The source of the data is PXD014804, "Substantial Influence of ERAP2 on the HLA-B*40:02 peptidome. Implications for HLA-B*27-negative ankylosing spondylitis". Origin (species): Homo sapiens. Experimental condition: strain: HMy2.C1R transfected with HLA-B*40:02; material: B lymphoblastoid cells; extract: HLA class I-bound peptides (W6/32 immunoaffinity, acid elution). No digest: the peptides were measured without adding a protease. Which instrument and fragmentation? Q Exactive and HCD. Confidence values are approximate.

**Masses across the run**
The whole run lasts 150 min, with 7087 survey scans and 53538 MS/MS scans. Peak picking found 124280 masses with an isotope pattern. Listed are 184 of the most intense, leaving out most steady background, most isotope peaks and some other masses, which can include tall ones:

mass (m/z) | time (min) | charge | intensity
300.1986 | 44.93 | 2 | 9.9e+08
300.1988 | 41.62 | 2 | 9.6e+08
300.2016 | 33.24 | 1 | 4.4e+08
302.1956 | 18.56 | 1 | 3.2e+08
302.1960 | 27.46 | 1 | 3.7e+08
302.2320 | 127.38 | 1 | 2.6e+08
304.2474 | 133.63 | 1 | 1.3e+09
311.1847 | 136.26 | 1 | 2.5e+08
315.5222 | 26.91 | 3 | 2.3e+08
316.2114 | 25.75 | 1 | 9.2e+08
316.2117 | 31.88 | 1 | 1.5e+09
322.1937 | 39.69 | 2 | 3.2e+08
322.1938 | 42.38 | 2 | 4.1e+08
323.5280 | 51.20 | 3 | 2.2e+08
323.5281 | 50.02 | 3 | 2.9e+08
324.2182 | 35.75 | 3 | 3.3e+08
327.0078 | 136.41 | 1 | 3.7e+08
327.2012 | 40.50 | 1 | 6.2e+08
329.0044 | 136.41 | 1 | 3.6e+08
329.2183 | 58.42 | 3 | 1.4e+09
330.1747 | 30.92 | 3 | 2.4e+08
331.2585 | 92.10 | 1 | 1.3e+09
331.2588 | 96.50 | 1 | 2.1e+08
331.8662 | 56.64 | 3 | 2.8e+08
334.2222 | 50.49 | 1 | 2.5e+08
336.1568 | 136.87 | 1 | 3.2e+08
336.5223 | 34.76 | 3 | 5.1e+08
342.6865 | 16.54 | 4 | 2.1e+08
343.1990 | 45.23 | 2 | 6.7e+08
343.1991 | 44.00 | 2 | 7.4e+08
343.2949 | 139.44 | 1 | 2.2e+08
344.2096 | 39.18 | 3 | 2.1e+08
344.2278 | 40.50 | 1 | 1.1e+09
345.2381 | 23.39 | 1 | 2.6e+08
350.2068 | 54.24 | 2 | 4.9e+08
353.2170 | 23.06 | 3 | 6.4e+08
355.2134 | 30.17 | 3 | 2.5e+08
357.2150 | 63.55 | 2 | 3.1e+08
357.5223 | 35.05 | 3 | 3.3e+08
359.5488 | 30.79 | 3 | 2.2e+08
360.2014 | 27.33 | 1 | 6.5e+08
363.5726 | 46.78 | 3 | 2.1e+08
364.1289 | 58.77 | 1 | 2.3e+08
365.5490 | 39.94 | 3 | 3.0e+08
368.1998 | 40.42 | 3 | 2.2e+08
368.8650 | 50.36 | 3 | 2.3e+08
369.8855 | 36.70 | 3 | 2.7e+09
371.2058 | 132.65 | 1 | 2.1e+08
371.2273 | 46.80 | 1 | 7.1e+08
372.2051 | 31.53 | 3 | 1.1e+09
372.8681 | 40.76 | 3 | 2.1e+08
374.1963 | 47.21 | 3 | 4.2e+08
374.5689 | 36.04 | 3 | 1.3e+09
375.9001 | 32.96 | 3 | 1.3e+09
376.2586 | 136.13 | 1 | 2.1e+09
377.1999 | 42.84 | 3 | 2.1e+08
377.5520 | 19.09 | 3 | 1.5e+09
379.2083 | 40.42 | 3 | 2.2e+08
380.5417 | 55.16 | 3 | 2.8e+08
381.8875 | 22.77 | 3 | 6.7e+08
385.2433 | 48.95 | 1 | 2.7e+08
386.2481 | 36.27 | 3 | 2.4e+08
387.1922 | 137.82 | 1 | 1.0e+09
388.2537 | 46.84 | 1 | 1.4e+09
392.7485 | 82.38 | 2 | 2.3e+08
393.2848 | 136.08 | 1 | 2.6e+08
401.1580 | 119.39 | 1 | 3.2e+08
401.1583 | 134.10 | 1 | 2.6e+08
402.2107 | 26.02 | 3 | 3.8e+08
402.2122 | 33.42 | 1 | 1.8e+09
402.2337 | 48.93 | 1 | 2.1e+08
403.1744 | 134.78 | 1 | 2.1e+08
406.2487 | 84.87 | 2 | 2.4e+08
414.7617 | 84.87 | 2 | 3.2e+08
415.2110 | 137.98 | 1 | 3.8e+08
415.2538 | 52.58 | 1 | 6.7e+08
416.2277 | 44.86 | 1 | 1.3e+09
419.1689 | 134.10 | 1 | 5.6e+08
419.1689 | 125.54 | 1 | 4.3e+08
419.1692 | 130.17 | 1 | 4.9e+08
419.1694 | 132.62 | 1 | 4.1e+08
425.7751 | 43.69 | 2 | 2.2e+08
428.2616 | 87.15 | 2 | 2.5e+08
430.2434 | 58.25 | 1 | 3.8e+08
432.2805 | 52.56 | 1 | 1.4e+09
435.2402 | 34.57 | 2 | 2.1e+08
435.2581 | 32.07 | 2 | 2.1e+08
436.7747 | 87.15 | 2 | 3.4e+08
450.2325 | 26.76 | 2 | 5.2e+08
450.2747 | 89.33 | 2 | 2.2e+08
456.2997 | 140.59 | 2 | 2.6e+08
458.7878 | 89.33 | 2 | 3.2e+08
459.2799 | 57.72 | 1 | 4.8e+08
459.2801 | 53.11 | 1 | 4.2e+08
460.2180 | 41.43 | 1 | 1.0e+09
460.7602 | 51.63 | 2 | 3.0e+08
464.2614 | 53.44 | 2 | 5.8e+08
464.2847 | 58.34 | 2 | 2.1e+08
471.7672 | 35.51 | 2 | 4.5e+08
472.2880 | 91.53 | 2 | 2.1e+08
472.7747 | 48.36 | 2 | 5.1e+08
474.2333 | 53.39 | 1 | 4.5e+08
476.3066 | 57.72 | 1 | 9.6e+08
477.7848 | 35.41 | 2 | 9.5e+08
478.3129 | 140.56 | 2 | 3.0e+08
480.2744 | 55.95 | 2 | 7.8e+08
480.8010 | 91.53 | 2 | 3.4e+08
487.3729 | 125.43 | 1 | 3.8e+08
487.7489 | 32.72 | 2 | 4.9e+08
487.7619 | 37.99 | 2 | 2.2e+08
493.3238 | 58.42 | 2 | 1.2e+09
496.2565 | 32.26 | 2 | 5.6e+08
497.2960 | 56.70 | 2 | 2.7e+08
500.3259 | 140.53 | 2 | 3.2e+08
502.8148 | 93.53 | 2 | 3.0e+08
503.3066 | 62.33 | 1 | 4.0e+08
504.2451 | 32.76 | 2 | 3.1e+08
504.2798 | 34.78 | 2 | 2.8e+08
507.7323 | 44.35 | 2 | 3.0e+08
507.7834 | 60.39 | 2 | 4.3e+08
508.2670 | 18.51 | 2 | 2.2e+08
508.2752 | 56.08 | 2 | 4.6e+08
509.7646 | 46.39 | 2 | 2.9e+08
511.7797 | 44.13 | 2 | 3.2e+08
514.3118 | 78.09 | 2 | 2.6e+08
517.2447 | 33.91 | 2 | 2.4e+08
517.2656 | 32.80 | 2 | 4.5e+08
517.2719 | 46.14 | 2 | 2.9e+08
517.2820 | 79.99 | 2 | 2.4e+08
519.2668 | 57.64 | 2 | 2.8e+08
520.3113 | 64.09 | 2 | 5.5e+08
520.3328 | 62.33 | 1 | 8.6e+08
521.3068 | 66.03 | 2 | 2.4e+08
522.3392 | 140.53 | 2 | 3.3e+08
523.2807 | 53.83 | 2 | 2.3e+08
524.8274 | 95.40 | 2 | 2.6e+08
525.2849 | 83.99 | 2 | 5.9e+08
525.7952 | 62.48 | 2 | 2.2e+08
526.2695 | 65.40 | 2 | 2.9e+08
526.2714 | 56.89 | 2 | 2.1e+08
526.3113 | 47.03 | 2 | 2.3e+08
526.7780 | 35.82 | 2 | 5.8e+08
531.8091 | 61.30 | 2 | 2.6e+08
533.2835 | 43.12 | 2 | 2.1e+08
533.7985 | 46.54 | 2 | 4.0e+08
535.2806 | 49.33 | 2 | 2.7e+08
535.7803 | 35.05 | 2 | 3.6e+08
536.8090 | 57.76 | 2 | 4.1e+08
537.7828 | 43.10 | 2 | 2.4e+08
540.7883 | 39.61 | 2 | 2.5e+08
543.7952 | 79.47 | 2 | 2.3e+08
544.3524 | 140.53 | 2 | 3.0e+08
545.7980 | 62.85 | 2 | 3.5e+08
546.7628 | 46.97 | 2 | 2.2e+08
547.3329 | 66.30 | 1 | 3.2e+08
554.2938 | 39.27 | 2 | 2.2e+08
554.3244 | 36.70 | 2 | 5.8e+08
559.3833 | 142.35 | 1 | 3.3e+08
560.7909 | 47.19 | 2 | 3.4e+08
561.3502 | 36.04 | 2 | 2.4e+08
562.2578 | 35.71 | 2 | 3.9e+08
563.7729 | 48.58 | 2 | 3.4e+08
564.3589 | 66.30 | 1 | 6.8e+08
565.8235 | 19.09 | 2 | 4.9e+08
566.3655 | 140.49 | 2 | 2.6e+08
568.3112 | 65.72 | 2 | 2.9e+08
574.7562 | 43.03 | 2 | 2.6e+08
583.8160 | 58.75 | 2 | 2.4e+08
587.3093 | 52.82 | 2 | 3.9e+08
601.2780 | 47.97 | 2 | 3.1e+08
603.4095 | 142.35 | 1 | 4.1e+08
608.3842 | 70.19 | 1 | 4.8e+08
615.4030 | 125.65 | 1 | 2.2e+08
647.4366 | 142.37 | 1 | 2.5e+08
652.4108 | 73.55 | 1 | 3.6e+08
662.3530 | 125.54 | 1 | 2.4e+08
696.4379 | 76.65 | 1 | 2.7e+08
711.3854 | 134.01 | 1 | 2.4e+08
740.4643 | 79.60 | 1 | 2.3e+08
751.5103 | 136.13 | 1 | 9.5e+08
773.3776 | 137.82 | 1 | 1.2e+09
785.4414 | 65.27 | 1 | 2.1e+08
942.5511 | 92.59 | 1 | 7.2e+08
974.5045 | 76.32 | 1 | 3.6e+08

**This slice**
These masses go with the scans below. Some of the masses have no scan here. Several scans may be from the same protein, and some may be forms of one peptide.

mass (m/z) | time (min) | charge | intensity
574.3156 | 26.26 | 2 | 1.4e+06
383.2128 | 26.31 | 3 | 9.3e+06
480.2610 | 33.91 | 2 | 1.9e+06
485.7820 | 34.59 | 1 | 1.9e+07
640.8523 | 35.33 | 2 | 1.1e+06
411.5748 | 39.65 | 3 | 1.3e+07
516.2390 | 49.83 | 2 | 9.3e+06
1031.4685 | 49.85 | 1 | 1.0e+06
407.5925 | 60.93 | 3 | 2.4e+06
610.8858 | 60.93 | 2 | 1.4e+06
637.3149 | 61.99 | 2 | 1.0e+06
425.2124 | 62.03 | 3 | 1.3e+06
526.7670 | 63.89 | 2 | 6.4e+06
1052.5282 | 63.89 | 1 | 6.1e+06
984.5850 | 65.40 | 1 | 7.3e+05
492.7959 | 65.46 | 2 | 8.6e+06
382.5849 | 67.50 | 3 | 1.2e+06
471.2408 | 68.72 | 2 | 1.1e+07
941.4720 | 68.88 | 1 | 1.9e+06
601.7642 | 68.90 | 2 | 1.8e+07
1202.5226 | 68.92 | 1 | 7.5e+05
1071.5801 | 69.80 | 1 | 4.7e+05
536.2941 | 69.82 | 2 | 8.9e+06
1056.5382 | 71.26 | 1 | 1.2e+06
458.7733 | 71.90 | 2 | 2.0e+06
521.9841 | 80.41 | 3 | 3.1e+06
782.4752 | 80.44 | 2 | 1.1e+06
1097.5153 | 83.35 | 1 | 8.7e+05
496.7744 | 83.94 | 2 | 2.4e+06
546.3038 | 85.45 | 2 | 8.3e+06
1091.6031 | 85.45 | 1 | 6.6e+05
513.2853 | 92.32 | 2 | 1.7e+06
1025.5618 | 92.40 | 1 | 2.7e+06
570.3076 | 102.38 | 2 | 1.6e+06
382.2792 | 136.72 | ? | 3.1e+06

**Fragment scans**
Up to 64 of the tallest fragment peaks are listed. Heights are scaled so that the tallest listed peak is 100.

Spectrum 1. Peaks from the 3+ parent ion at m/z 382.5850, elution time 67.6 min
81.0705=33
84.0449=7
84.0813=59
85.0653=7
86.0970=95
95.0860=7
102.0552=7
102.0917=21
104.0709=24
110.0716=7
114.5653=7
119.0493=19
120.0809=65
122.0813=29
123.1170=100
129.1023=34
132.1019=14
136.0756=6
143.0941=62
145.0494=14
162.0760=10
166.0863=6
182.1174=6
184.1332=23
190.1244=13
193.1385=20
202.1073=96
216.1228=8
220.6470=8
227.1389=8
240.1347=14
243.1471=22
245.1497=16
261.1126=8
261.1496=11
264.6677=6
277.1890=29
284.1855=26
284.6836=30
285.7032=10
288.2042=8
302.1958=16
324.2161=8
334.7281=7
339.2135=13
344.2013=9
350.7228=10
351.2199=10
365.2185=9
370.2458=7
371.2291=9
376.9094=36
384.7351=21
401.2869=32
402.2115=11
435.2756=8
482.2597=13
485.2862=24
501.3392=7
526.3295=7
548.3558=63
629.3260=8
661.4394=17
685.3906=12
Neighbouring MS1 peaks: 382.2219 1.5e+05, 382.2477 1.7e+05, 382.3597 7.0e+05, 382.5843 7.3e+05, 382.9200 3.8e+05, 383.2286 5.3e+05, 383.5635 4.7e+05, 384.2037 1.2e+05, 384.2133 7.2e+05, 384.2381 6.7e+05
Putative IDs:
  KEKVLFLRL, near certain
Protein: NEDD8 ultimate buster 1 (NUB1, Q9Y5A7)
Matched peaks: 84.0449: imm. E-H2O, 84.0813: imm. K-NH3, 86.0970: imm. L/I, 102.0552: imm. E, 120.0809: imm. F, 132.1019: y1, 240.1347: b2-H2O, 288.2042: y2, 376.9094: prec-NH3+++, 401.2869: y3, 548.3558: y4, 661.4394: y5

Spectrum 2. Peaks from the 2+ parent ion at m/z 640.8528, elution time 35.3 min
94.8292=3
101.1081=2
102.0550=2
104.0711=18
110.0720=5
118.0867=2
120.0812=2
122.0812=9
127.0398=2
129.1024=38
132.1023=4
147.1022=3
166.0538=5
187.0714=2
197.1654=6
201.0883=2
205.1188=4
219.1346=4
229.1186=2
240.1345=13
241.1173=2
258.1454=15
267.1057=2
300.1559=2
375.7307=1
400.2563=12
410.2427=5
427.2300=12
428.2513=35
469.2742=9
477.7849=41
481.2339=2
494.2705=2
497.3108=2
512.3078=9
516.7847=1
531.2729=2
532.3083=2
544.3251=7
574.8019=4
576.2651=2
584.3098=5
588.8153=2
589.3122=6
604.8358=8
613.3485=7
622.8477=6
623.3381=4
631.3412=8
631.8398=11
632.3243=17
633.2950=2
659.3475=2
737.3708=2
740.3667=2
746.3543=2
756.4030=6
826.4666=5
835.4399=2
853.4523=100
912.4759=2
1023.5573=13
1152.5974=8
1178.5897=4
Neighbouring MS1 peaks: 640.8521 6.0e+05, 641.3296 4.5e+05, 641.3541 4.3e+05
Putative IDs:
  KEGIPPDQQRL, near certain
Protein: Ubiquitin-ribosomal protein eL40 fusion protein (UBA52, P62987) (or a close relative)
Matched peaks: 101.1081: a1, 102.0550: imm. E, 132.1023: y1, 187.0714: EG internal, 240.1345: b2-H2O, 241.1173: b2-NH3, 258.1454: b2, 300.1559: EGI internal, 400.2563: a4, 410.2427: b4-H2O, 427.2300: y7++, 428.2513: b4, 544.3251: y4, 631.8398: prec-H2O++, 659.3475: y5, 756.4030: y6, 835.4399: y7-H2O, 853.4523: y7, 1023.5573: y9, 1152.5974: y10

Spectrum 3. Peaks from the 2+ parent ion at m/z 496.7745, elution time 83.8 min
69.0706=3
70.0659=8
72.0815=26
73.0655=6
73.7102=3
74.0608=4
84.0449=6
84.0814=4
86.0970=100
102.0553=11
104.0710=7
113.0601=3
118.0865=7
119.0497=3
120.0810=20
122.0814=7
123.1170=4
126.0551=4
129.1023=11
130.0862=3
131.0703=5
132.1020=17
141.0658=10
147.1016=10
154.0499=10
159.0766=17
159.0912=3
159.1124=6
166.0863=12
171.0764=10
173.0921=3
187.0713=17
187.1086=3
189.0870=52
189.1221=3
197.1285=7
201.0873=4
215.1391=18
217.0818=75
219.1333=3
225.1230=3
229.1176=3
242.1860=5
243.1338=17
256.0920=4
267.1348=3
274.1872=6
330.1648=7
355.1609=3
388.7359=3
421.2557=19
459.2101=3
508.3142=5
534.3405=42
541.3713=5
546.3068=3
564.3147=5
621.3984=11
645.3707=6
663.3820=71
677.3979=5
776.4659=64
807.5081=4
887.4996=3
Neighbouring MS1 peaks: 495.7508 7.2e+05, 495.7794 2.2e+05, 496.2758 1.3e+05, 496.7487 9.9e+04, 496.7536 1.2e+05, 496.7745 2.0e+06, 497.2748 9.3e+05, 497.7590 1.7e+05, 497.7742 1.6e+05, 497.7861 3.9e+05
Putative IDs:
  SEIELFRV, near certain
Protein: U5 small nuclear ribonucleoprotein 200 kDa helicase (SNRNP200, O75643)
Matched peaks: 72.0815: imm. V, 84.0449: imm. E-H2O, 86.0970: imm. L/I, 102.0553: imm. E, 118.0865: y1, 120.0810: imm. F, 189.0870: a2, 215.1391: EI-CO internal, 217.0818: b2, 225.1230: EI-H2O internal, 243.1338: EI internal, 274.1872: y2, 330.1648: b3, 388.7359: y6++, 421.2557: y3, 459.2101: b4, 534.3405: y4, 546.3068: ELFR internal, 645.3707: y5-H2O, 663.3820: y5, 776.4659: y6, 887.4996: y7-H2O

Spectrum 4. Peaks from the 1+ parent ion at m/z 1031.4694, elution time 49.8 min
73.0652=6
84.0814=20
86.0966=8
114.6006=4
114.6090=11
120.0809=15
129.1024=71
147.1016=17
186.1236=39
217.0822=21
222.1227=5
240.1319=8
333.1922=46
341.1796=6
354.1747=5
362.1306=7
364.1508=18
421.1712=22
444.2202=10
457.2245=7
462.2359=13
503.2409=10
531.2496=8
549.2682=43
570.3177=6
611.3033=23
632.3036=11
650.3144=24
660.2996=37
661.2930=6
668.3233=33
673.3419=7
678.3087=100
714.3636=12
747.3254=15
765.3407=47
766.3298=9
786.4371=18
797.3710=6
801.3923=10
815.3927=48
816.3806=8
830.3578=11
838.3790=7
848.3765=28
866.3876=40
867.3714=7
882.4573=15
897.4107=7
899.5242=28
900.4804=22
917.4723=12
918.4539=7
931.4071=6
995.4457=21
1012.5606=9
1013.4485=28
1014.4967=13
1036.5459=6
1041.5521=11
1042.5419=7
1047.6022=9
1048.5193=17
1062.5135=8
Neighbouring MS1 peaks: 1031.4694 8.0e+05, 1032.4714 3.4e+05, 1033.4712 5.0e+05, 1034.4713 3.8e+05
Putative IDs:
  SEFGKESTF, near certain
Protein: Protein PRR14L (PRR14L, Q5THK1)
Matched peaks: 84.0814: imm. K-NH3, 120.0809: imm. F, 186.1236: GK internal, 217.0822: b2, 333.1922: FGK internal, 364.1508: b3, 421.1712: b4, 462.2359: EFGK internal, 549.2682: b5, 611.3033: y5, 650.3144: y6-H2O, 660.2996: b6-H2O, 668.3233: y6, 678.3087: b6, 747.3254: b7-H2O, 765.3407: b7, 815.3927: y7, 848.3765: b8-H2O, 866.3876: b8, 1013.4485: prec-H2O

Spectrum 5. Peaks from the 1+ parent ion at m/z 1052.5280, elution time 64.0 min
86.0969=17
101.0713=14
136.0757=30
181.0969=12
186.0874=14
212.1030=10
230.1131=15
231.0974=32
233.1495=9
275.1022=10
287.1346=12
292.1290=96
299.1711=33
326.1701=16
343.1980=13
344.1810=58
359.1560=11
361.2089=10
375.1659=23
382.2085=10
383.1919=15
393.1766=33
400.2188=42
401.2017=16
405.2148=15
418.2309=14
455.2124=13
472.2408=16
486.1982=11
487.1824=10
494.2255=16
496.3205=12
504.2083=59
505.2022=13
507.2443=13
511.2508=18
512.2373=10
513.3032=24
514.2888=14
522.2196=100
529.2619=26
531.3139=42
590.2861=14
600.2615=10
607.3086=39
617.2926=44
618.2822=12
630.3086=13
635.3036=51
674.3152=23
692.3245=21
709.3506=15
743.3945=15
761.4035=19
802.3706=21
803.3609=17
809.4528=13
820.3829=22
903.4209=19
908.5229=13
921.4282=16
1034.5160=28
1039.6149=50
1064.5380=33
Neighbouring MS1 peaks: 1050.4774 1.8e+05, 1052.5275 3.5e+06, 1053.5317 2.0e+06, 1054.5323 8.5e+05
Putative IDs:
  YQTEIGQTL, near certain
Protein: Farnesyl pyrophosphate synthase (FDPS, P14324)
Matched peaks: 86.0969: imm. L/I, 101.0713: imm. Q, 136.0757: imm. Y, 186.0874: GQ internal, 212.1030: QT-H2O internal, 230.1131: QT internal, 231.0974: TE internal, 233.1495: y2, 287.1346: GQT internal, 292.1290: b2, 299.1711: IGQ internal, 326.1701: TEI-H2O internal, 343.1980: y3-H2O, 344.1810: TEI internal, 359.1560: QTE internal, 361.2089: y3, 393.1766: b3, 400.2188: y4-H2O, 401.2017: y4-NH3, 418.2309: y4, 472.2408: QTEI internal, 494.2255: a4, 504.2083: b4-H2O, 513.3032: y5-H2O, 514.2888: y5-NH3, 522.2196: b4, 531.3139: y5, 607.3086: a5, 617.2926: b5-H2O, 618.2822: b5-NH3, 635.3036: b5, 674.3152: b6-H2O, 692.3245: b6, 743.3945: y7-H2O, 761.4035: y7, 802.3706: b7-H2O, 803.3609: b7-NH3, 820.3829: b7, 903.4209: b8-H2O, 921.4282: b8, 1034.5160: prec-H2O

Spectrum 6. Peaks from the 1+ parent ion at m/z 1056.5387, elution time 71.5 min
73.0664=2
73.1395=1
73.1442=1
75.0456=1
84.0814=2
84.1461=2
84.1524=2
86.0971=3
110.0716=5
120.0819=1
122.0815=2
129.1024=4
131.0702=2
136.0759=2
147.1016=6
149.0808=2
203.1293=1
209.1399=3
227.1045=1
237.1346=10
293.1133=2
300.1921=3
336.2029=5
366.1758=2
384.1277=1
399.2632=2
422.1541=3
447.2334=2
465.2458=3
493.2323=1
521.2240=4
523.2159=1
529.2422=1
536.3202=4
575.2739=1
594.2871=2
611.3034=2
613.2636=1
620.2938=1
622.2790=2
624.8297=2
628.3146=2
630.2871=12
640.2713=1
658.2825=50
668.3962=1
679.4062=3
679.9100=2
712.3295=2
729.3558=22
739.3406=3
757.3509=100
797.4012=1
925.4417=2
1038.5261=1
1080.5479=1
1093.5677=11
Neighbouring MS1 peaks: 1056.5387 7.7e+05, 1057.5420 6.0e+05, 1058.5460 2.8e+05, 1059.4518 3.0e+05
Putative IDs:
  YEEVHVPAL, near certain
Protein: U5 small nuclear ribonucleoprotein 200 kDa helicase (SNRNP200, O75643)
Matched peaks: 86.0971: imm. L/I, 110.0716: imm. H, 136.0759: imm. Y, 209.1399: VH-CO internal, 237.1346: VH internal, 293.1133: b2, 300.1921: y3, 336.2029: VHV internal, 366.1758: EVH internal, 399.2632: y4, 422.1541: b3, 465.2458: EVHV internal, 493.2323: a4, 521.2240: b4, 536.3202: y5, 630.2871: a5, 640.2713: b5-H2O, 658.2825: b5, 729.3558: a6, 739.3406: b6-H2O, 757.3509: b6, 925.4417: b8, 1038.5261: prec-H2O

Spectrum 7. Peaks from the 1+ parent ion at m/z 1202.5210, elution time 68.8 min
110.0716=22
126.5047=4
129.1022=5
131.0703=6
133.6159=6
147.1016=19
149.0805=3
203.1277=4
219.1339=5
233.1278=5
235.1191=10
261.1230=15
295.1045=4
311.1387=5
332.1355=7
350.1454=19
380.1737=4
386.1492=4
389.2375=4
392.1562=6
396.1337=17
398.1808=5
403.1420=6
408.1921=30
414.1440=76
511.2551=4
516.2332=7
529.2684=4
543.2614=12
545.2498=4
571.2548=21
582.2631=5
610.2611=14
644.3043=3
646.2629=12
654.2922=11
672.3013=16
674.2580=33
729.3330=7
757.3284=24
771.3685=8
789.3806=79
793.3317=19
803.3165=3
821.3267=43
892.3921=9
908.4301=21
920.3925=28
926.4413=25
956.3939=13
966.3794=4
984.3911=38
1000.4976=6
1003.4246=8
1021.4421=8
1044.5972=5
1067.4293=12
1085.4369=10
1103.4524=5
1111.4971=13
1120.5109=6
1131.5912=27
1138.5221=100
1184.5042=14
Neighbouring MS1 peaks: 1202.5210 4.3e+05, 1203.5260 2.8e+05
Putative IDs:
  M(+15.99)EHPYFYTV, near certain
Protein: Casein kinase II subunit alpha (CSNK2A1, P68400) (or a close relative)
Matched peaks: 110.0716: imm. H, 219.1339: y2, 233.1278: PY-CO internal, 235.1191: HP internal, 261.1230: PY internal, 311.1387: YF internal, 350.1454: b3-CH4SO, 386.1492: a3, 398.1808: HPY internal, 408.1921: PYF internal, 414.1440: b3, 511.2551: y4-H2O, 529.2684: y4, 545.2498: HPYF internal, 571.2548: PYFY internal, 610.2611: b5-CH4SO, 646.2629: a5, 672.3013: PYFYT internal, 674.2580: b5, 757.3284: b6-CH4SO, 771.3685: y6-H2O, 789.3806: y6, 793.3317: a6, 803.3165: b6-H2O, 821.3267: b6, 908.4301: y7-H2O, 920.3925: b7-CH4SO, 926.4413: y7, 956.3939: a7, 966.3794: b7-H2O, 984.3911: b7, 1021.4421: b8-CH4SO, 1067.4293: b8-H2O, 1085.4369: b8, 1138.5221: prec-CH4SO, 1184.5042: prec-H2O

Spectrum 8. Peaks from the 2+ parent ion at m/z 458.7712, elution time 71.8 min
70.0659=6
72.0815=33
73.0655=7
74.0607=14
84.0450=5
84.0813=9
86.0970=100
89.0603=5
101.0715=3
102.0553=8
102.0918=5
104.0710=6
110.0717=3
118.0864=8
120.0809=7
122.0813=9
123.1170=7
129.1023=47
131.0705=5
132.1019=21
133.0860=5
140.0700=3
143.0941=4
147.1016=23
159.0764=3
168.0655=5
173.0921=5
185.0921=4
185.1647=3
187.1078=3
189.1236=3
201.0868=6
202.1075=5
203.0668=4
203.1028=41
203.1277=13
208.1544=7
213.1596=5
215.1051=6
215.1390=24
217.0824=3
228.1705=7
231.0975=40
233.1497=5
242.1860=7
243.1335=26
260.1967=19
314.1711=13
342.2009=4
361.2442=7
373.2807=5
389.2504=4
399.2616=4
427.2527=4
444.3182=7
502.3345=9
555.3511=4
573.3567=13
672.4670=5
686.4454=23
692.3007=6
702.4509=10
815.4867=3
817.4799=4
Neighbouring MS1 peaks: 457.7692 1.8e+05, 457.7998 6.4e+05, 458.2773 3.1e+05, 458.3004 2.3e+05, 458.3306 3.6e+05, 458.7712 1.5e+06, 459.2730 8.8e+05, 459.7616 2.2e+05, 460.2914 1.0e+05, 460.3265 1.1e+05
Putative IDs:
  TEIEALKL, near certain
Protein: Merlin (NF2, P35240)
Matched peaks: 74.0607: a1, 84.0450: imm. E-H2O, 84.0813: imm. K-NH3, 86.0970: imm. L/I, 102.0553: imm. E, 132.1019: y1, 173.0921: EA-CO internal, 201.0868: EA internal, 203.1028: a2, 215.1390: EI-CO internal, 231.0975: b2, 242.1860: y2-H2O, 243.1335: EI internal, 260.1967: y2, 314.1711: IEA internal, 373.2807: y3, 427.2527: IEAL internal, 444.3182: y4, 555.3511: y5-H2O, 573.3567: y5, 686.4454: y6, 815.4867: y7

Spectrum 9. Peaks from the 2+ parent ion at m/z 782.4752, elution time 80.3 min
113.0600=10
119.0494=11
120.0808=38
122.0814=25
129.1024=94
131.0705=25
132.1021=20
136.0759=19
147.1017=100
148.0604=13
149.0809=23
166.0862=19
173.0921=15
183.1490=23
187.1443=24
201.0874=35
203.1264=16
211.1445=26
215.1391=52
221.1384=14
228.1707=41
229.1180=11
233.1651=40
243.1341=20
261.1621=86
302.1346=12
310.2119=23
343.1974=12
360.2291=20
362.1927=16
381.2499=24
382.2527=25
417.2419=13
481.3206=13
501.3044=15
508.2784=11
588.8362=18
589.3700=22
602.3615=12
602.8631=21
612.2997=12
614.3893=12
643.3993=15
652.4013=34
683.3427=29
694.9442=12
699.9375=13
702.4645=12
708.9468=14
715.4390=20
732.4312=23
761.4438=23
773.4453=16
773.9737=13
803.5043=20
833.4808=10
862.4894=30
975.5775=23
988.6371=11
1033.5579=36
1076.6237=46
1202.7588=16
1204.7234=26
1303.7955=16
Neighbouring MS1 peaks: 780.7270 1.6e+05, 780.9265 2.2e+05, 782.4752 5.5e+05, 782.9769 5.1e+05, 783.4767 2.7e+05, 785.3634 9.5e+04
Putative IDs:
  IFVKTLTGKTITLE, near certain
Protein: Ubiquitin-ribosomal protein eL40 fusion protein (UBA52, P62987) (or a close relative)
Matched peaks: 120.0808: imm. F, 148.0604: y1, 233.1651: a2, 243.1341: y2-H2O, 261.1621: b2, 360.2291: b3, 362.1927: y3, 589.3700: b5, 602.8631: y11++, 643.3993: b12-H2O++, 652.4013: b12++, 699.9375: b13-H2O++, 702.4645: b6, 708.9468: b13++, 761.4438: y7, 803.5043: b7, 862.4894: y8, 975.5775: y9, 988.6371: b9, 1076.6237: y10, 1202.7588: b11, 1204.7234: y11, 1303.7955: b12

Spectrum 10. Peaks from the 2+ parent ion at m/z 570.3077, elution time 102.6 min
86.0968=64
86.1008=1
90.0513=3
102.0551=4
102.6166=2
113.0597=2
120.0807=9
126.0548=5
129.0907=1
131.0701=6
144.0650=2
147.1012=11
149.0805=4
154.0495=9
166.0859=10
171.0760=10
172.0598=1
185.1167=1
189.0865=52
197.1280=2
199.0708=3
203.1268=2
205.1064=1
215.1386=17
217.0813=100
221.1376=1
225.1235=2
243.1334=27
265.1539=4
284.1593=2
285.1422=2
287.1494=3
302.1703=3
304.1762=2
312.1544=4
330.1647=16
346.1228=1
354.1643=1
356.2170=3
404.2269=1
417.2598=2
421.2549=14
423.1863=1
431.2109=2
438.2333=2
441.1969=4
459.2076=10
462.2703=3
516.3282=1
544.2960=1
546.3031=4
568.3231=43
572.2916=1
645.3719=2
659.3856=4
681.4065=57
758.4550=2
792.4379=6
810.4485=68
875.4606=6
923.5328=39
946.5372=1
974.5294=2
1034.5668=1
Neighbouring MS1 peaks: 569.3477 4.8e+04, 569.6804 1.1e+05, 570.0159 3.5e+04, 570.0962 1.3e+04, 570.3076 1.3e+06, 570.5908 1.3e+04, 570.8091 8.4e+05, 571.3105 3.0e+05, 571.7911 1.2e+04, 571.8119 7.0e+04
Against scan 3, this peptide measures about 147.07 Da heavier. The peaks in common include that scan's b2, b3 and b4. Moved by the same mass: that scan's y1 to 265.1539 (y2 here), y2 to 421.2549 (y3 here), y3 to 568.3231 (y4 here), y4 to 681.4065 (y5 here), y5 to 810.4485 (y6 here).
Putative IDs:
  SEIELFRVF, near certain
Protein: U5 small nuclear ribonucleoprotein 200 kDa helicase (SNRNP200, O75643)
Matched peaks: 86.0968: imm. L/I, 102.0551: imm. E, 120.0807: imm. F, 166.0859: y1, 189.0865: a2, 199.0708: b2-H2O, 215.1386: EI-CO internal, 217.0813: b2, 225.1235: EI-H2O internal, 243.1334: EI internal, 265.1539: y2, 302.1703: a3, 304.1762: FR internal, 312.1544: b3-H2O, 330.1647: b3, 356.2170: IEL internal, 404.2269: y3-NH3, 417.2598: LFR internal, 421.2549: y3, 431.2109: a4, 438.2333: b7++, 441.1969: b4-H2O, 459.2076: b4, 462.2703: y7++, 516.3282: LFRV internal, 544.2960: a5, 546.3031: ELFR internal, 568.3231: y4, 572.2916: b5, 681.4065: y5, 792.4379: y6-H2O, 810.4485: y6, 875.4606: b7, 923.5328: y7, 946.5372: a8, 974.5294: b8, 1034.5668: y8-H2O

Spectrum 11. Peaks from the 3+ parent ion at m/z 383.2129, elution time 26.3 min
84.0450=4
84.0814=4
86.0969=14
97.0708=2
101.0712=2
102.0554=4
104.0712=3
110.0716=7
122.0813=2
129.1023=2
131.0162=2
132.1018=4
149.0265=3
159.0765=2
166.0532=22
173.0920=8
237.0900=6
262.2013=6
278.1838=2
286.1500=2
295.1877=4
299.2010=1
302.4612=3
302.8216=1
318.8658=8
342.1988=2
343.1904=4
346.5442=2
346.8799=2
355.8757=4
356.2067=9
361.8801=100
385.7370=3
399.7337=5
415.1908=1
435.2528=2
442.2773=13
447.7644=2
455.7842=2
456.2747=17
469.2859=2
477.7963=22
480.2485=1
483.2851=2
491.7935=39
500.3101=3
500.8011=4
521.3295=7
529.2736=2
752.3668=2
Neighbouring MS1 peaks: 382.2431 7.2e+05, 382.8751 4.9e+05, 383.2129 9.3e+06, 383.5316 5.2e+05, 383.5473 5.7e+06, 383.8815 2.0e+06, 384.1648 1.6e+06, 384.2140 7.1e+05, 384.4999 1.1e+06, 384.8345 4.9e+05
Putative IDs:
  REKDRLLAM(+15.99), near certain
Protein: THAP domain-containing protein 11 (THAP11, Q96EK4)
Matched peaks: 84.0450: imm. E-H2O, 84.0814: imm. K-NH3, 86.0969: imm. L/I, 102.0554: imm. E, 166.0532: y1, 173.0920: y2-CH4SO, 237.0900: y2, 286.1500: b2, 343.1904: b5++, 361.8801: prec-CH4SO+++, 399.7337: b6++, 447.7644: b7-NH3++, 456.2747: b7++, 483.2851: b8-NH3++, 491.7935: b8++, 529.2736: b4

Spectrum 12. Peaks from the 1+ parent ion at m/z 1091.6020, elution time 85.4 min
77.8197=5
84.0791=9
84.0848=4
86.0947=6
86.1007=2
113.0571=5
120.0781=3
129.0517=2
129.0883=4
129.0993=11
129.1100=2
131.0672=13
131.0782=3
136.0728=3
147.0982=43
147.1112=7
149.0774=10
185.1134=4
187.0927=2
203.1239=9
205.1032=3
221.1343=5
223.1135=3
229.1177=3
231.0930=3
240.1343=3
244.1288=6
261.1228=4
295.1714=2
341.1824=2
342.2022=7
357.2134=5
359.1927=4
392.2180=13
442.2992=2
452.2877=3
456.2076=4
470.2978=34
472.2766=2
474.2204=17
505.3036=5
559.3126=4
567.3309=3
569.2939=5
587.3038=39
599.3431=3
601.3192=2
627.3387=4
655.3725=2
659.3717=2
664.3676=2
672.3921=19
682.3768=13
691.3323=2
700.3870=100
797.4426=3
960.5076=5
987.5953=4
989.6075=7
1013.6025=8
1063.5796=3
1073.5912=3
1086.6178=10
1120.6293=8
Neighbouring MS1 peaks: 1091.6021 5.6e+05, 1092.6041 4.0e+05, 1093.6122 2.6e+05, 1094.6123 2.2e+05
Putative IDs:
  TEKDLIPYL, near certain
Protein: U5 small nuclear ribonucleoprotein 200 kDa helicase (SNRNP200, O75643)
Matched peaks: 86.0947: imm. L/I, 229.1177: DL internal, 244.1288: KD internal, 261.1228: PY internal, 342.2022: DLI internal, 357.2134: KDL internal, 359.1927: b3, 392.2180: y3, 456.2076: b4-H2O, 470.2978: KDLI internal, 474.2204: b4, 505.3036: y4, 559.3126: a5, 569.2939: b5-H2O, 587.3038: b5, 672.3921: a6, 682.3768: b6-H2O, 700.3870: b6, 797.4426: b7, 960.5076: b8, 1073.5912: prec-H2O

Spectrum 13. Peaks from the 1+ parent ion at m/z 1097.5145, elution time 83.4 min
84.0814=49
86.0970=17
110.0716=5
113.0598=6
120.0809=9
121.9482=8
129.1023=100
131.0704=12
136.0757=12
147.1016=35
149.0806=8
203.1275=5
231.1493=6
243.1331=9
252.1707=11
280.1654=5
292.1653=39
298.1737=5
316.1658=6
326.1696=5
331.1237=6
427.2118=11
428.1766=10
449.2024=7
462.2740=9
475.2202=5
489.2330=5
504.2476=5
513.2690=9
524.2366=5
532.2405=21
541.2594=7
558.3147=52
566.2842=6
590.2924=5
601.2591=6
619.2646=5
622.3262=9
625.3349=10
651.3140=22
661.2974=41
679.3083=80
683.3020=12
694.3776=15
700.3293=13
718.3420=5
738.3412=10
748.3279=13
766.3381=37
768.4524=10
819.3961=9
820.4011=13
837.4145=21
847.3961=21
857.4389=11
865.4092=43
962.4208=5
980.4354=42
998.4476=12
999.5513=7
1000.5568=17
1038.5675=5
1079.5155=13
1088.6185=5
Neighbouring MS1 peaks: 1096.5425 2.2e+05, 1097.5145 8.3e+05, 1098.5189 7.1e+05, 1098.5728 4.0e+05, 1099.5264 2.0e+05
Putative IDs:
  (-17.03)-QEYKFSVDV, near certain
Protein: U5 small nuclear ribonucleoprotein 200 kDa helicase (SNRNP200, O75643)
Matched peaks: 84.0814: imm. K-NH3, 120.0809: imm. F, 136.0757: imm. Y, 449.2024: FSVD internal, 462.2740: KFSV internal, 504.2476: a4, 532.2405: b4, 566.2842: y5, 651.3140: a5, 661.2974: b5-H2O, 679.3083: b5, 694.3776: y6, 738.3412: a6, 748.3279: b6-H2O, 766.3381: b6, 837.4145: a7, 847.3961: b7-H2O, 857.4389: y7, 865.4092: b7, 962.4208: b8-H2O, 980.4354: b8

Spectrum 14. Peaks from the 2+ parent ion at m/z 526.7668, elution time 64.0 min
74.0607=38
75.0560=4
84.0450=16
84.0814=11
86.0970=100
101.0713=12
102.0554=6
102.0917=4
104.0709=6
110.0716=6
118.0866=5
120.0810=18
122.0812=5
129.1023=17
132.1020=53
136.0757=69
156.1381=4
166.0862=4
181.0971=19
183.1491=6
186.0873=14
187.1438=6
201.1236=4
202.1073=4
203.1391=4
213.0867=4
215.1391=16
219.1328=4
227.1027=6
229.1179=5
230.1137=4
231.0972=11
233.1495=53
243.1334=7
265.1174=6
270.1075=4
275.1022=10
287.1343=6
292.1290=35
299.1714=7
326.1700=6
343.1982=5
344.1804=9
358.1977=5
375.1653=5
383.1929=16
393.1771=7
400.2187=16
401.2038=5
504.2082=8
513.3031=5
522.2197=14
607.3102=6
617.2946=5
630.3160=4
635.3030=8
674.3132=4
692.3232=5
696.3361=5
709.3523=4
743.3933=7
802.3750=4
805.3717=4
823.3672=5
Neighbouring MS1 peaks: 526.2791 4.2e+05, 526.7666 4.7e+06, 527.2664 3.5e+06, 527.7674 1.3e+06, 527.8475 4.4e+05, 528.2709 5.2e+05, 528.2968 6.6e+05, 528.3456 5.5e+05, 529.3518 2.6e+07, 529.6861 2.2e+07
Same neutral mass as scan 5, in a different charge state and at about the same time. The peaks in common include that scan's b2, b3, b4, b5, b6 and y2.
Putative IDs:
  YQTEIGQTL, near certain
Protein: Farnesyl pyrophosphate synthase (FDPS, P14324)
Matched peaks: 74.0607: imm. T, 84.0450: imm. E-H2O, 86.0970: imm. L/I, 101.0713: imm. Q, 102.0554: imm. E, 132.1020: y1, 136.0757: imm. Y, 186.0873: GQ internal, 213.0867: TE-H2O internal, 215.1391: y2-H2O, 230.1137: QT internal, 231.0972: TE internal, 233.1495: y2, 243.1334: EI internal, 275.1022: b2-NH3, 287.1343: GQT internal, 292.1290: b2, 299.1714: IGQ internal, 343.1982: y3-H2O, 344.1804: y3-NH3, 375.1653: b3-H2O, 393.1771: b3, 400.2187: y4-H2O, 401.2038: y4-NH3, 504.2082: b4-H2O, 513.3031: y5-H2O, 522.2197: b4, 607.3102: a5, 617.2946: b5-H2O, 635.3030: b5, 674.3132: b6-H2O, 692.3232: b6, 743.3933: y7-H2O, 802.3750: b7-H2O

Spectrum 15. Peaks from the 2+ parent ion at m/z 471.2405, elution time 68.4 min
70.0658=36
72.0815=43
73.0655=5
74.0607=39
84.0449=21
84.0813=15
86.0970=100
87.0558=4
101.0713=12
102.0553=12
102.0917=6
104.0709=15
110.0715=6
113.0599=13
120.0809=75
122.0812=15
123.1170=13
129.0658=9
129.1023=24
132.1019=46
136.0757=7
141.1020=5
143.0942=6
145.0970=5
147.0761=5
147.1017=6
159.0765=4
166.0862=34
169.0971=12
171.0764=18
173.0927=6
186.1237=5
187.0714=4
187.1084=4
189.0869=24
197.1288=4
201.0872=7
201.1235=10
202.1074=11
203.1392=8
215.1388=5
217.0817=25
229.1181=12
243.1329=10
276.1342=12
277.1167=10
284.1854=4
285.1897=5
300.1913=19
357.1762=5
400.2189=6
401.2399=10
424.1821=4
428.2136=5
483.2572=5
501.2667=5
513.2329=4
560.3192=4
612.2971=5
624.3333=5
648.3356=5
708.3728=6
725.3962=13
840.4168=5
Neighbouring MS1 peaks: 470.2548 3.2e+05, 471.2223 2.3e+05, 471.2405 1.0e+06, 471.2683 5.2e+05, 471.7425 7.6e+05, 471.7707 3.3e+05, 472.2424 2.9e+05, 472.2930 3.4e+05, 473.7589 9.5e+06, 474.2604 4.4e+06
Putative IDs:
  TDGKVFQF, near certain
Protein: Large ribosomal subunit protein eL24 (RPL24, P83731)
Matched peaks: 72.0815: imm. V, 74.0607: a1, 84.0449: imm. Q-NH3, 84.0813: imm. K-NH3, 101.0713: imm. Q, 120.0809: imm. F, 166.0862: y1, 189.0869: a2, 217.0817: b2, 276.1342: y2-H2O, 277.1167: y2-NH3, 285.1897: GKV internal, 400.2189: DGKV internal, 424.1821: y3-NH3, 483.2572: b5-H2O, 501.2667: b5, 648.3356: b6, 708.3728: y6-NH3, 725.3962: y6, 840.4168: y7

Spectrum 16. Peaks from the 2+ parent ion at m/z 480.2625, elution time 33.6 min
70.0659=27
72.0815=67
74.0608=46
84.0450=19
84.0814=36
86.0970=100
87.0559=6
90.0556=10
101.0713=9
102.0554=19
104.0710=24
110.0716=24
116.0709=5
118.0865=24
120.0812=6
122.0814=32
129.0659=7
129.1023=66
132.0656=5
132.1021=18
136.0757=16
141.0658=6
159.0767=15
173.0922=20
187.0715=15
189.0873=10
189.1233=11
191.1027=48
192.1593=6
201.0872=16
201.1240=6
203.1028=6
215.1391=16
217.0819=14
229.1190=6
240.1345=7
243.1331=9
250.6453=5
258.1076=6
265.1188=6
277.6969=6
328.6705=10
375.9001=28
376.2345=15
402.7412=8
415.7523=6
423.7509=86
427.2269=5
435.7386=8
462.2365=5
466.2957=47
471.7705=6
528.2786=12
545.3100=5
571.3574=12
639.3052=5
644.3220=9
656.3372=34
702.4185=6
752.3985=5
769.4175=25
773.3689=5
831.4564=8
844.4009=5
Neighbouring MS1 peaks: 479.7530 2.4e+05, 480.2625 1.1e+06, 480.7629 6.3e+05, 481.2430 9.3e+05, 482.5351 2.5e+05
Putative IDs:
  KEGNVQITA, very likely
Protein: Protein PRR14L (PRR14L, Q5THK1)
Matched peaks: 72.0815: imm. V, 74.0608: imm. T, 84.0450: imm. E-H2O, 84.0814: imm. K-NH3, 86.0970: imm. L/I, 87.0559: imm. N, 90.0556: y1, 101.0713: imm. Q, 102.0554: imm. E, 173.0922: y2-H2O, 191.1027: y2, 240.1345: b2-H2O, 328.6705: b6++, 427.2269: b8-NH3++, 435.7386: b8++, 528.2786: b5, 639.3052: b6-NH3, 656.3372: b6, 752.3985: b7-NH3, 769.4175: b7

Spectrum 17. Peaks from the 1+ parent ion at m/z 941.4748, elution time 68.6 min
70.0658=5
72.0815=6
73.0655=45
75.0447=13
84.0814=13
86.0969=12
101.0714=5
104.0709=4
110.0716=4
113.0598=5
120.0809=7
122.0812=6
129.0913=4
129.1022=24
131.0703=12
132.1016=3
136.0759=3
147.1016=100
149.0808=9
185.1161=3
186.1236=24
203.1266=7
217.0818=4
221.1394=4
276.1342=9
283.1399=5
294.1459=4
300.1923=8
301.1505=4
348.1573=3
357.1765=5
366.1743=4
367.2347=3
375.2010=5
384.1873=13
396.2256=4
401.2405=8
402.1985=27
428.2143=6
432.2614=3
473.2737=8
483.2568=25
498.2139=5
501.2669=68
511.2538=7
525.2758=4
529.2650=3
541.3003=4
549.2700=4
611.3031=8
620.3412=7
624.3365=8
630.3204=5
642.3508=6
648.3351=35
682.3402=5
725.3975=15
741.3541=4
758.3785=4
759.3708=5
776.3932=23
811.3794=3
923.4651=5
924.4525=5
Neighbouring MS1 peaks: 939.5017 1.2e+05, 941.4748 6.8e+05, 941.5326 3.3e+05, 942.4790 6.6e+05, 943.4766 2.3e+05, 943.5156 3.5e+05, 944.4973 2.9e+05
Same neutral mass as scan 15, at another charge and at about the same time. Recurring here: scan 15's b2, b5, b6 and y6.
Putative IDs:
  TDGKVFQF, near certain
Protein: Large ribosomal subunit protein eL24 (RPL24, P83731)
Matched peaks: 72.0815: imm. V, 84.0814: imm. K-NH3, 101.0714: imm. Q, 120.0809: imm. F, 217.0818: b2, 276.1342: y2-H2O, 294.1459: y2, 301.1505: DGK internal, 375.2010: VFQ internal, 384.1873: b4-H2O, 402.1985: b4, 432.2614: GKVF internal, 473.2737: a5, 483.2568: b5-H2O, 501.2669: b5, 620.3412: a6, 630.3204: b6-H2O, 648.3351: b6, 725.3975: y6, 758.3785: b7-H2O, 759.3708: b7-NH3, 776.3932: b7, 923.4651: prec-H2O, 924.4525: prec-NH3

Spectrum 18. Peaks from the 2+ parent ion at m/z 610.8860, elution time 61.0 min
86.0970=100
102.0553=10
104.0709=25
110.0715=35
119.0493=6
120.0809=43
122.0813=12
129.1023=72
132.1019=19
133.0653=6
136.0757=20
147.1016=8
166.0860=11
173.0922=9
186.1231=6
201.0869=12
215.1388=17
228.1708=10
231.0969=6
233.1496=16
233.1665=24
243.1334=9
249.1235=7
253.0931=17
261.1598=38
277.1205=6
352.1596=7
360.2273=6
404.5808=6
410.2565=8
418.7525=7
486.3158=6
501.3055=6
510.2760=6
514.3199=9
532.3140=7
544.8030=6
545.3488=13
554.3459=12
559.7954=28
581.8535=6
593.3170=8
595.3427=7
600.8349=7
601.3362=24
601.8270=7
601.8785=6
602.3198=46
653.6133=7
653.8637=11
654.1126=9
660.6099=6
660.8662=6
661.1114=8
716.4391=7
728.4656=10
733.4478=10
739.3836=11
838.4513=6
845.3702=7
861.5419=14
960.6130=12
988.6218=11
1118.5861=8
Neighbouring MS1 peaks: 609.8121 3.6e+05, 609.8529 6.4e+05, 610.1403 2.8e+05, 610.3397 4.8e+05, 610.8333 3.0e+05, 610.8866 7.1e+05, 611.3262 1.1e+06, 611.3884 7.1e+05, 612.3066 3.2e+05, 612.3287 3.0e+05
Compared with scan 9, the neutral mass is about 343.18 Da lighter. The peaks in common include that scan's b2, b3 and b9. Shifted by that mass: scan 9's y10 to 733.4478 (y7 here), y11 to 861.5419 (y8 here).
Putative IDs:
  IFVKTLTGKTI, near certain
Protein: Ubiquitin-ribosomal protein eL40 fusion protein (UBA52, P62987) (or a close relative)
Matched peaks: 86.0970: imm. L/I, 120.0809: imm. F, 132.1019: y1, 215.1388: y2-H2O, 233.1496: y2, 233.1665: a2, 261.1598: b2, 360.2273: b3, 501.3055: y5-H2O, 554.3459: y10++, 601.8785: prec-H2O++, 733.4478: y7, 861.5419: y8, 960.6130: y9, 988.6218: b9

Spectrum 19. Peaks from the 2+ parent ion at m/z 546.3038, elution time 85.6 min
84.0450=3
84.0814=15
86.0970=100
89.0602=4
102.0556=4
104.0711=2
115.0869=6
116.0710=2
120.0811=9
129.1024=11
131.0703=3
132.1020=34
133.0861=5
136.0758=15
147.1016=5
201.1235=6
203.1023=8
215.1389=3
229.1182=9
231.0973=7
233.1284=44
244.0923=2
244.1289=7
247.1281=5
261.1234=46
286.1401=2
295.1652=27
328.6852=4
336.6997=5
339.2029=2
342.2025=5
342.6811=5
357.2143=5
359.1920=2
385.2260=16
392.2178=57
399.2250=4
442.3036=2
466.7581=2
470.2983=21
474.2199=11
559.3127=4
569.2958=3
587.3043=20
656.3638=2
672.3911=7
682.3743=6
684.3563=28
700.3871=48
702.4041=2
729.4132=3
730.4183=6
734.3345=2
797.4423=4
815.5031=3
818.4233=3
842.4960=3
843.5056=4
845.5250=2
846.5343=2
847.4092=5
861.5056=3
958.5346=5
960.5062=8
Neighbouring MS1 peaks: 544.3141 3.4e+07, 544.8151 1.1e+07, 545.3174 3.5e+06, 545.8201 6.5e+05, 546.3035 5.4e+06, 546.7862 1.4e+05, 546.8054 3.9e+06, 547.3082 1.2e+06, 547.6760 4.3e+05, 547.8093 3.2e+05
The same neutral mass as scan 12, at another charge and at about the same time. Shared peaks include scan 12's b3, b4, b5, b6, b7, b8 and y3.
Putative IDs:
  TEKDLIPYL, near certain
Protein: U5 small nuclear ribonucleoprotein 200 kDa helicase (SNRNP200, O75643)
Matched peaks: 84.0450: imm. E-H2O, 84.0814: imm. K-NH3, 86.0970: imm. L/I, 102.0556: imm. E, 132.1020: y1, 136.0758: imm. Y, 201.1235: DL-CO internal, 203.1023: a2, 229.1182: DL internal, 231.0973: b2, 233.1284: PY-CO internal, 244.1289: KD internal, 261.1234: PY internal, 295.1652: y2, 342.2025: DLI internal, 357.2143: KDL internal, 359.1920: b3, 392.2178: y3, 399.2250: b7++, 470.2983: KDLI internal, 474.2199: b4, 559.3127: a5, 569.2958: b5-H2O, 587.3043: b5, 672.3911: a6, 682.3743: b6-H2O, 700.3871: b6, 797.4423: b7, 843.5056: y7-H2O, 861.5056: y7, 960.5062: b8

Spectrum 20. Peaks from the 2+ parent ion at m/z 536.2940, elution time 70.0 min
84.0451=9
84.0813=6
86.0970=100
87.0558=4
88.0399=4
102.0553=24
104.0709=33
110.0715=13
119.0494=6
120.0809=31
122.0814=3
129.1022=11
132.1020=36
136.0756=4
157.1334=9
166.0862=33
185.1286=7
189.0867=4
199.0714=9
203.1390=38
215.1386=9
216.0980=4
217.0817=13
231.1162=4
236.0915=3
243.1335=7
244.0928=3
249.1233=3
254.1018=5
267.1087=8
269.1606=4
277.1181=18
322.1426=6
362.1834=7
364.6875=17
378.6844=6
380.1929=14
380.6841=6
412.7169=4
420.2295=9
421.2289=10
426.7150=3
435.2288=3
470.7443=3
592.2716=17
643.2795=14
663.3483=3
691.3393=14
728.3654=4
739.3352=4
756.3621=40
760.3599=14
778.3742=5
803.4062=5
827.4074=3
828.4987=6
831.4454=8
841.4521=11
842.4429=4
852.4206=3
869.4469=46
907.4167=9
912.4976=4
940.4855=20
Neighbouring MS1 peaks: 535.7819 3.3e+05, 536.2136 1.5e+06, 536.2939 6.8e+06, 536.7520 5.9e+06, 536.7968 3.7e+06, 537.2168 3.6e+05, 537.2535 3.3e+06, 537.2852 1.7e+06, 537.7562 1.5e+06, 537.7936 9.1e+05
Putative IDs:
  NEQRDILAL, near certain
Protein: THAP domain-containing protein 11 (THAP11, Q96EK4)
Matched peaks: 84.0451: imm. E-H2O, 86.0970: imm. L/I, 87.0558: a1, 88.0399: imm. D, 102.0553: imm. E, 132.1020: y1, 185.1286: y2-H2O, 203.1390: y2, 216.0980: a2, 244.0928: b2, 322.1426: b5++, 378.6844: b6++, 426.7150: b7-NH3++, 435.2288: b7++, 470.7443: b8++, 643.2795: b5, 728.3654: a6, 739.3352: b6-NH3, 756.3621: b6, 828.4987: y7, 841.4521: a7, 852.4206: b7-NH3, 869.4469: b7, 940.4855: b8
Likely interfering peptide: HELPDVSEF [z=2] - 166.0862: y1, 267.1087: b2, 380.1929: b3, 592.2716: b5, 691.3393: b6, 778.3742: b7, 907.4167: b8

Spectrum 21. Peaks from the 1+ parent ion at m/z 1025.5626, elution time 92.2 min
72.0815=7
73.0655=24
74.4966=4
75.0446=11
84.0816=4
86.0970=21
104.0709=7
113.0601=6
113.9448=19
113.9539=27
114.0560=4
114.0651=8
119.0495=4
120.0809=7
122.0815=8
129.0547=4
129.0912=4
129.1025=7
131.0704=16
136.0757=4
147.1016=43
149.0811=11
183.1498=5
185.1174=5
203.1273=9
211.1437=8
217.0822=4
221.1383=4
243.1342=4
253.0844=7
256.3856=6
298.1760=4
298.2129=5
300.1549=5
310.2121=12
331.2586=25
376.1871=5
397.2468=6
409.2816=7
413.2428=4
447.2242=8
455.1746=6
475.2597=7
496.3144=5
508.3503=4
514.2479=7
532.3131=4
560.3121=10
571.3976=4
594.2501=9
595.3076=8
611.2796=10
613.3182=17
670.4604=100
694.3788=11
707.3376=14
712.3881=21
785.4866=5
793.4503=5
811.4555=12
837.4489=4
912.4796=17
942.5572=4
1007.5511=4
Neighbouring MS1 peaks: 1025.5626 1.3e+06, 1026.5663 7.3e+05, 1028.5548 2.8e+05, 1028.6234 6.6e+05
Putative IDs:
  (-17.03)-QEDVRLIGL, near certain
Protein: U5 small nuclear ribonucleoprotein 200 kDa helicase (SNRNP200, O75643)
Matched peaks: 72.0815: imm. V, 86.0970: imm. L/I, 455.1746: b4, 571.3976: y5, 594.2501: b5-NH3, 611.2796: b5, 670.4604: y6, 707.3376: b6-NH3, 785.4866: y7, 837.4489: b7, 1007.5511: prec-H2O

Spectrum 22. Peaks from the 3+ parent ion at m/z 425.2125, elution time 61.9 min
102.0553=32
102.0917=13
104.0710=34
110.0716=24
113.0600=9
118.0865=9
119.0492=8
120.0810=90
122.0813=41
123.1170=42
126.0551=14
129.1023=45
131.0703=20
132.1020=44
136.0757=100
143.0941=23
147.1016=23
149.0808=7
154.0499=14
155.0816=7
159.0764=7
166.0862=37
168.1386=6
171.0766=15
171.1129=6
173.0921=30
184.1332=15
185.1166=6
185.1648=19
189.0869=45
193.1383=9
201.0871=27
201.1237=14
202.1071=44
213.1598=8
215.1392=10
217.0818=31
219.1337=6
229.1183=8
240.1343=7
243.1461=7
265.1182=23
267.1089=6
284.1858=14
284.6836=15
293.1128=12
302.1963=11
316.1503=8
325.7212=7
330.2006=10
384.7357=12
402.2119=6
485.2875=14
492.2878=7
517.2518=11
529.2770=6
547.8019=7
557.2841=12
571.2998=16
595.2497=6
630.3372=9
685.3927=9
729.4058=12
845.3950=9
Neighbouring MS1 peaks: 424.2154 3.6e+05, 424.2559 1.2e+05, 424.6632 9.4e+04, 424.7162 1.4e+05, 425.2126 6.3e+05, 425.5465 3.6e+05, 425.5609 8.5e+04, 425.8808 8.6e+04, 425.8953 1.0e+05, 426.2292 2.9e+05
Putative IDs:
  SEVILHHEYF, near certain
Protein: U5 small nuclear ribonucleoprotein 200 kDa helicase (SNRNP200, O75643)
Matched peaks: 102.0553: imm. E, 110.0716: imm. H, 120.0810: imm. F, 136.0757: imm. Y, 166.0862: y1, 189.0869: a2, 217.0818: b2, 316.1503: b3, 517.2518: LHHE internal, 529.2770: y8++, 595.2497: y4, 845.3950: y6

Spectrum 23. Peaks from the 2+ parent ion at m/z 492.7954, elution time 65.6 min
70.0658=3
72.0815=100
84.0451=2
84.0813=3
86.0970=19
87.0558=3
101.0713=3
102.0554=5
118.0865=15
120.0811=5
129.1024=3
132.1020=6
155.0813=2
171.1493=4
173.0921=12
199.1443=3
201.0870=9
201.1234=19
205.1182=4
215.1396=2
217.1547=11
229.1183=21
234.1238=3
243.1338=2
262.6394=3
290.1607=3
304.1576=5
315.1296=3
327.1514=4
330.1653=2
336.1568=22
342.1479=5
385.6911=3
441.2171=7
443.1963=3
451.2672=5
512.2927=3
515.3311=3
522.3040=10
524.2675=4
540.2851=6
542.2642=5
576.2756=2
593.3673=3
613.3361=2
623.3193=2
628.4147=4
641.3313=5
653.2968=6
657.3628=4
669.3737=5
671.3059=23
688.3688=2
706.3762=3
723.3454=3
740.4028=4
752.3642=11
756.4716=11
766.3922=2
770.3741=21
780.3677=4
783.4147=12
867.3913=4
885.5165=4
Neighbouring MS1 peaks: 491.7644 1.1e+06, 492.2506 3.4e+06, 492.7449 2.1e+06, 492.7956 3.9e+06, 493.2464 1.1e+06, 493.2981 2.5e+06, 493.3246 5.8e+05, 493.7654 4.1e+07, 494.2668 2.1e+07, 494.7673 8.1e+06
Putative IDs:
  VEQIRNIL, near certain
Protein: Splicing factor 1 (SF1, Q15637)
Matched peaks: 72.0815: imm. V, 84.0451: imm. E-H2O, 86.0970: imm. L/I, 87.0558: imm. N, 101.0713: imm. Q, 102.0554: imm. E, 132.1020: y1, 201.1234: a2, 229.1183: b2, 512.2927: QIRN internal, 515.3311: y4, 628.4147: y5, 740.4028: b6, 756.4716: y6, 885.5165: y7
Likely interfering peptide: VETPPM(+15.99)VVV [z=2] - 118.0865: y1, 217.1547: y2, 330.1653: b3, 657.3628: y6, 671.3059: b6, 770.3741: b7

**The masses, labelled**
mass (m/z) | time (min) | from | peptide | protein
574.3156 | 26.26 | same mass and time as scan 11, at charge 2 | REKDRLLAM(+15.99) | THAP11
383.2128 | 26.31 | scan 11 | REKDRLLAM(+15.99) | THAP11
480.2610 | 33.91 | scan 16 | KEGNVQITA | PRR14L
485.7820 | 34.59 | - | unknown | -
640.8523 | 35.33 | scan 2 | KEGIPPDQQRL | UBA52 (or a close relative)
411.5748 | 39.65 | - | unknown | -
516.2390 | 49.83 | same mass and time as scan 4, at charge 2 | SEFGKESTF | PRR14L
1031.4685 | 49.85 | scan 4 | SEFGKESTF | PRR14L
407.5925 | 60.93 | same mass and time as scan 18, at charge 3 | IFVKTLTGKTI | UBA52 (or a close relative)
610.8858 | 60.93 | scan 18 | IFVKTLTGKTI | UBA52 (or a close relative)
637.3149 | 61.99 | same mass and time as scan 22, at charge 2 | SEVILHHEYF | SNRNP200
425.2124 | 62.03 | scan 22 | SEVILHHEYF | SNRNP200
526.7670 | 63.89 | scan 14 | YQTEIGQTL | FDPS
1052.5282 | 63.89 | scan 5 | YQTEIGQTL | FDPS
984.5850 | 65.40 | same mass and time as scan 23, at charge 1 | VEQIRNIL | SF1
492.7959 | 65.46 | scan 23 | VEQIRNIL | SF1
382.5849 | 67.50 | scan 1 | KEKVLFLRL | NUB1
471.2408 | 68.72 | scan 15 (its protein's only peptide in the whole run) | TDGKVFQF | RPL24 (rests on one peptide)
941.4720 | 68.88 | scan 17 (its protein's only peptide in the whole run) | TDGKVFQF | RPL24 (rests on one peptide)
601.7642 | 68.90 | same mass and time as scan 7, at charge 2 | M(+15.99)EHPYFYTV | CSNK2A1 (or a close relative)
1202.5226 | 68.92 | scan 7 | M(+15.99)EHPYFYTV | CSNK2A1 (or a close relative)
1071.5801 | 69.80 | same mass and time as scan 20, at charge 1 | NEQRDILAL | THAP11
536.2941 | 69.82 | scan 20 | NEQRDILAL | THAP11
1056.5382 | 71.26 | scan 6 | YEEVHVPAL | SNRNP200
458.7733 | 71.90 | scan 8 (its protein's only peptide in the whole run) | TEIEALKL | NF2 (rests on one peptide)
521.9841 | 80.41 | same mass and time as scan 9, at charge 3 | IFVKTLTGKTITLE | UBA52 (or a close relative)
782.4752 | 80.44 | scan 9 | IFVKTLTGKTITLE | UBA52 (or a close relative)
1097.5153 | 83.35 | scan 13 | (-17.03)-QEYKFSVDV | SNRNP200
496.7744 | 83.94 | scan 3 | SEIELFRV | SNRNP200
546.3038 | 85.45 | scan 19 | TEKDLIPYL | SNRNP200
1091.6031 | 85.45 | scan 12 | TEKDLIPYL | SNRNP200
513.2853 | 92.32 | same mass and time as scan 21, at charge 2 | (-17.03)-QEDVRLIGL | SNRNP200
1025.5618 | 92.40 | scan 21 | (-17.03)-QEDVRLIGL | SNRNP200
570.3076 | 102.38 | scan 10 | SEIELFRVF | SNRNP200
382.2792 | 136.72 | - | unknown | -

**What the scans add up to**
- Scans 2, 9 and 18: 3 peptides of Ubiquitin-ribosomal protein eL40 fusion protein (UBA52, P62987). These scans cover residues 3-16 and 33-43 of its 128 residues. Each could also come from a close relative.
- Scans 3, 6, 10, 12, 13, 19, 21 and 22: 7 peptides of U5 small nuclear ribonucleoprotein 200 kDa helicase (SNRNP200, O75643). These scans cover residues 442-450, 643-651, 1010-1018, 1230-1239, 1593-1601 and 2118-2126 of its 2136 residues.
- Scans 4 and 16: 2 peptides of Protein PRR14L (PRR14L, Q5THK1). These scans cover residues 182-190 and 1206-1214 of its 2151 residues.
- Scans 11 and 20: 2 peptides of THAP domain-containing protein 11 (THAP11, Q96EK4). These scans cover residues 262-270 and 297-305 of its 314 residues.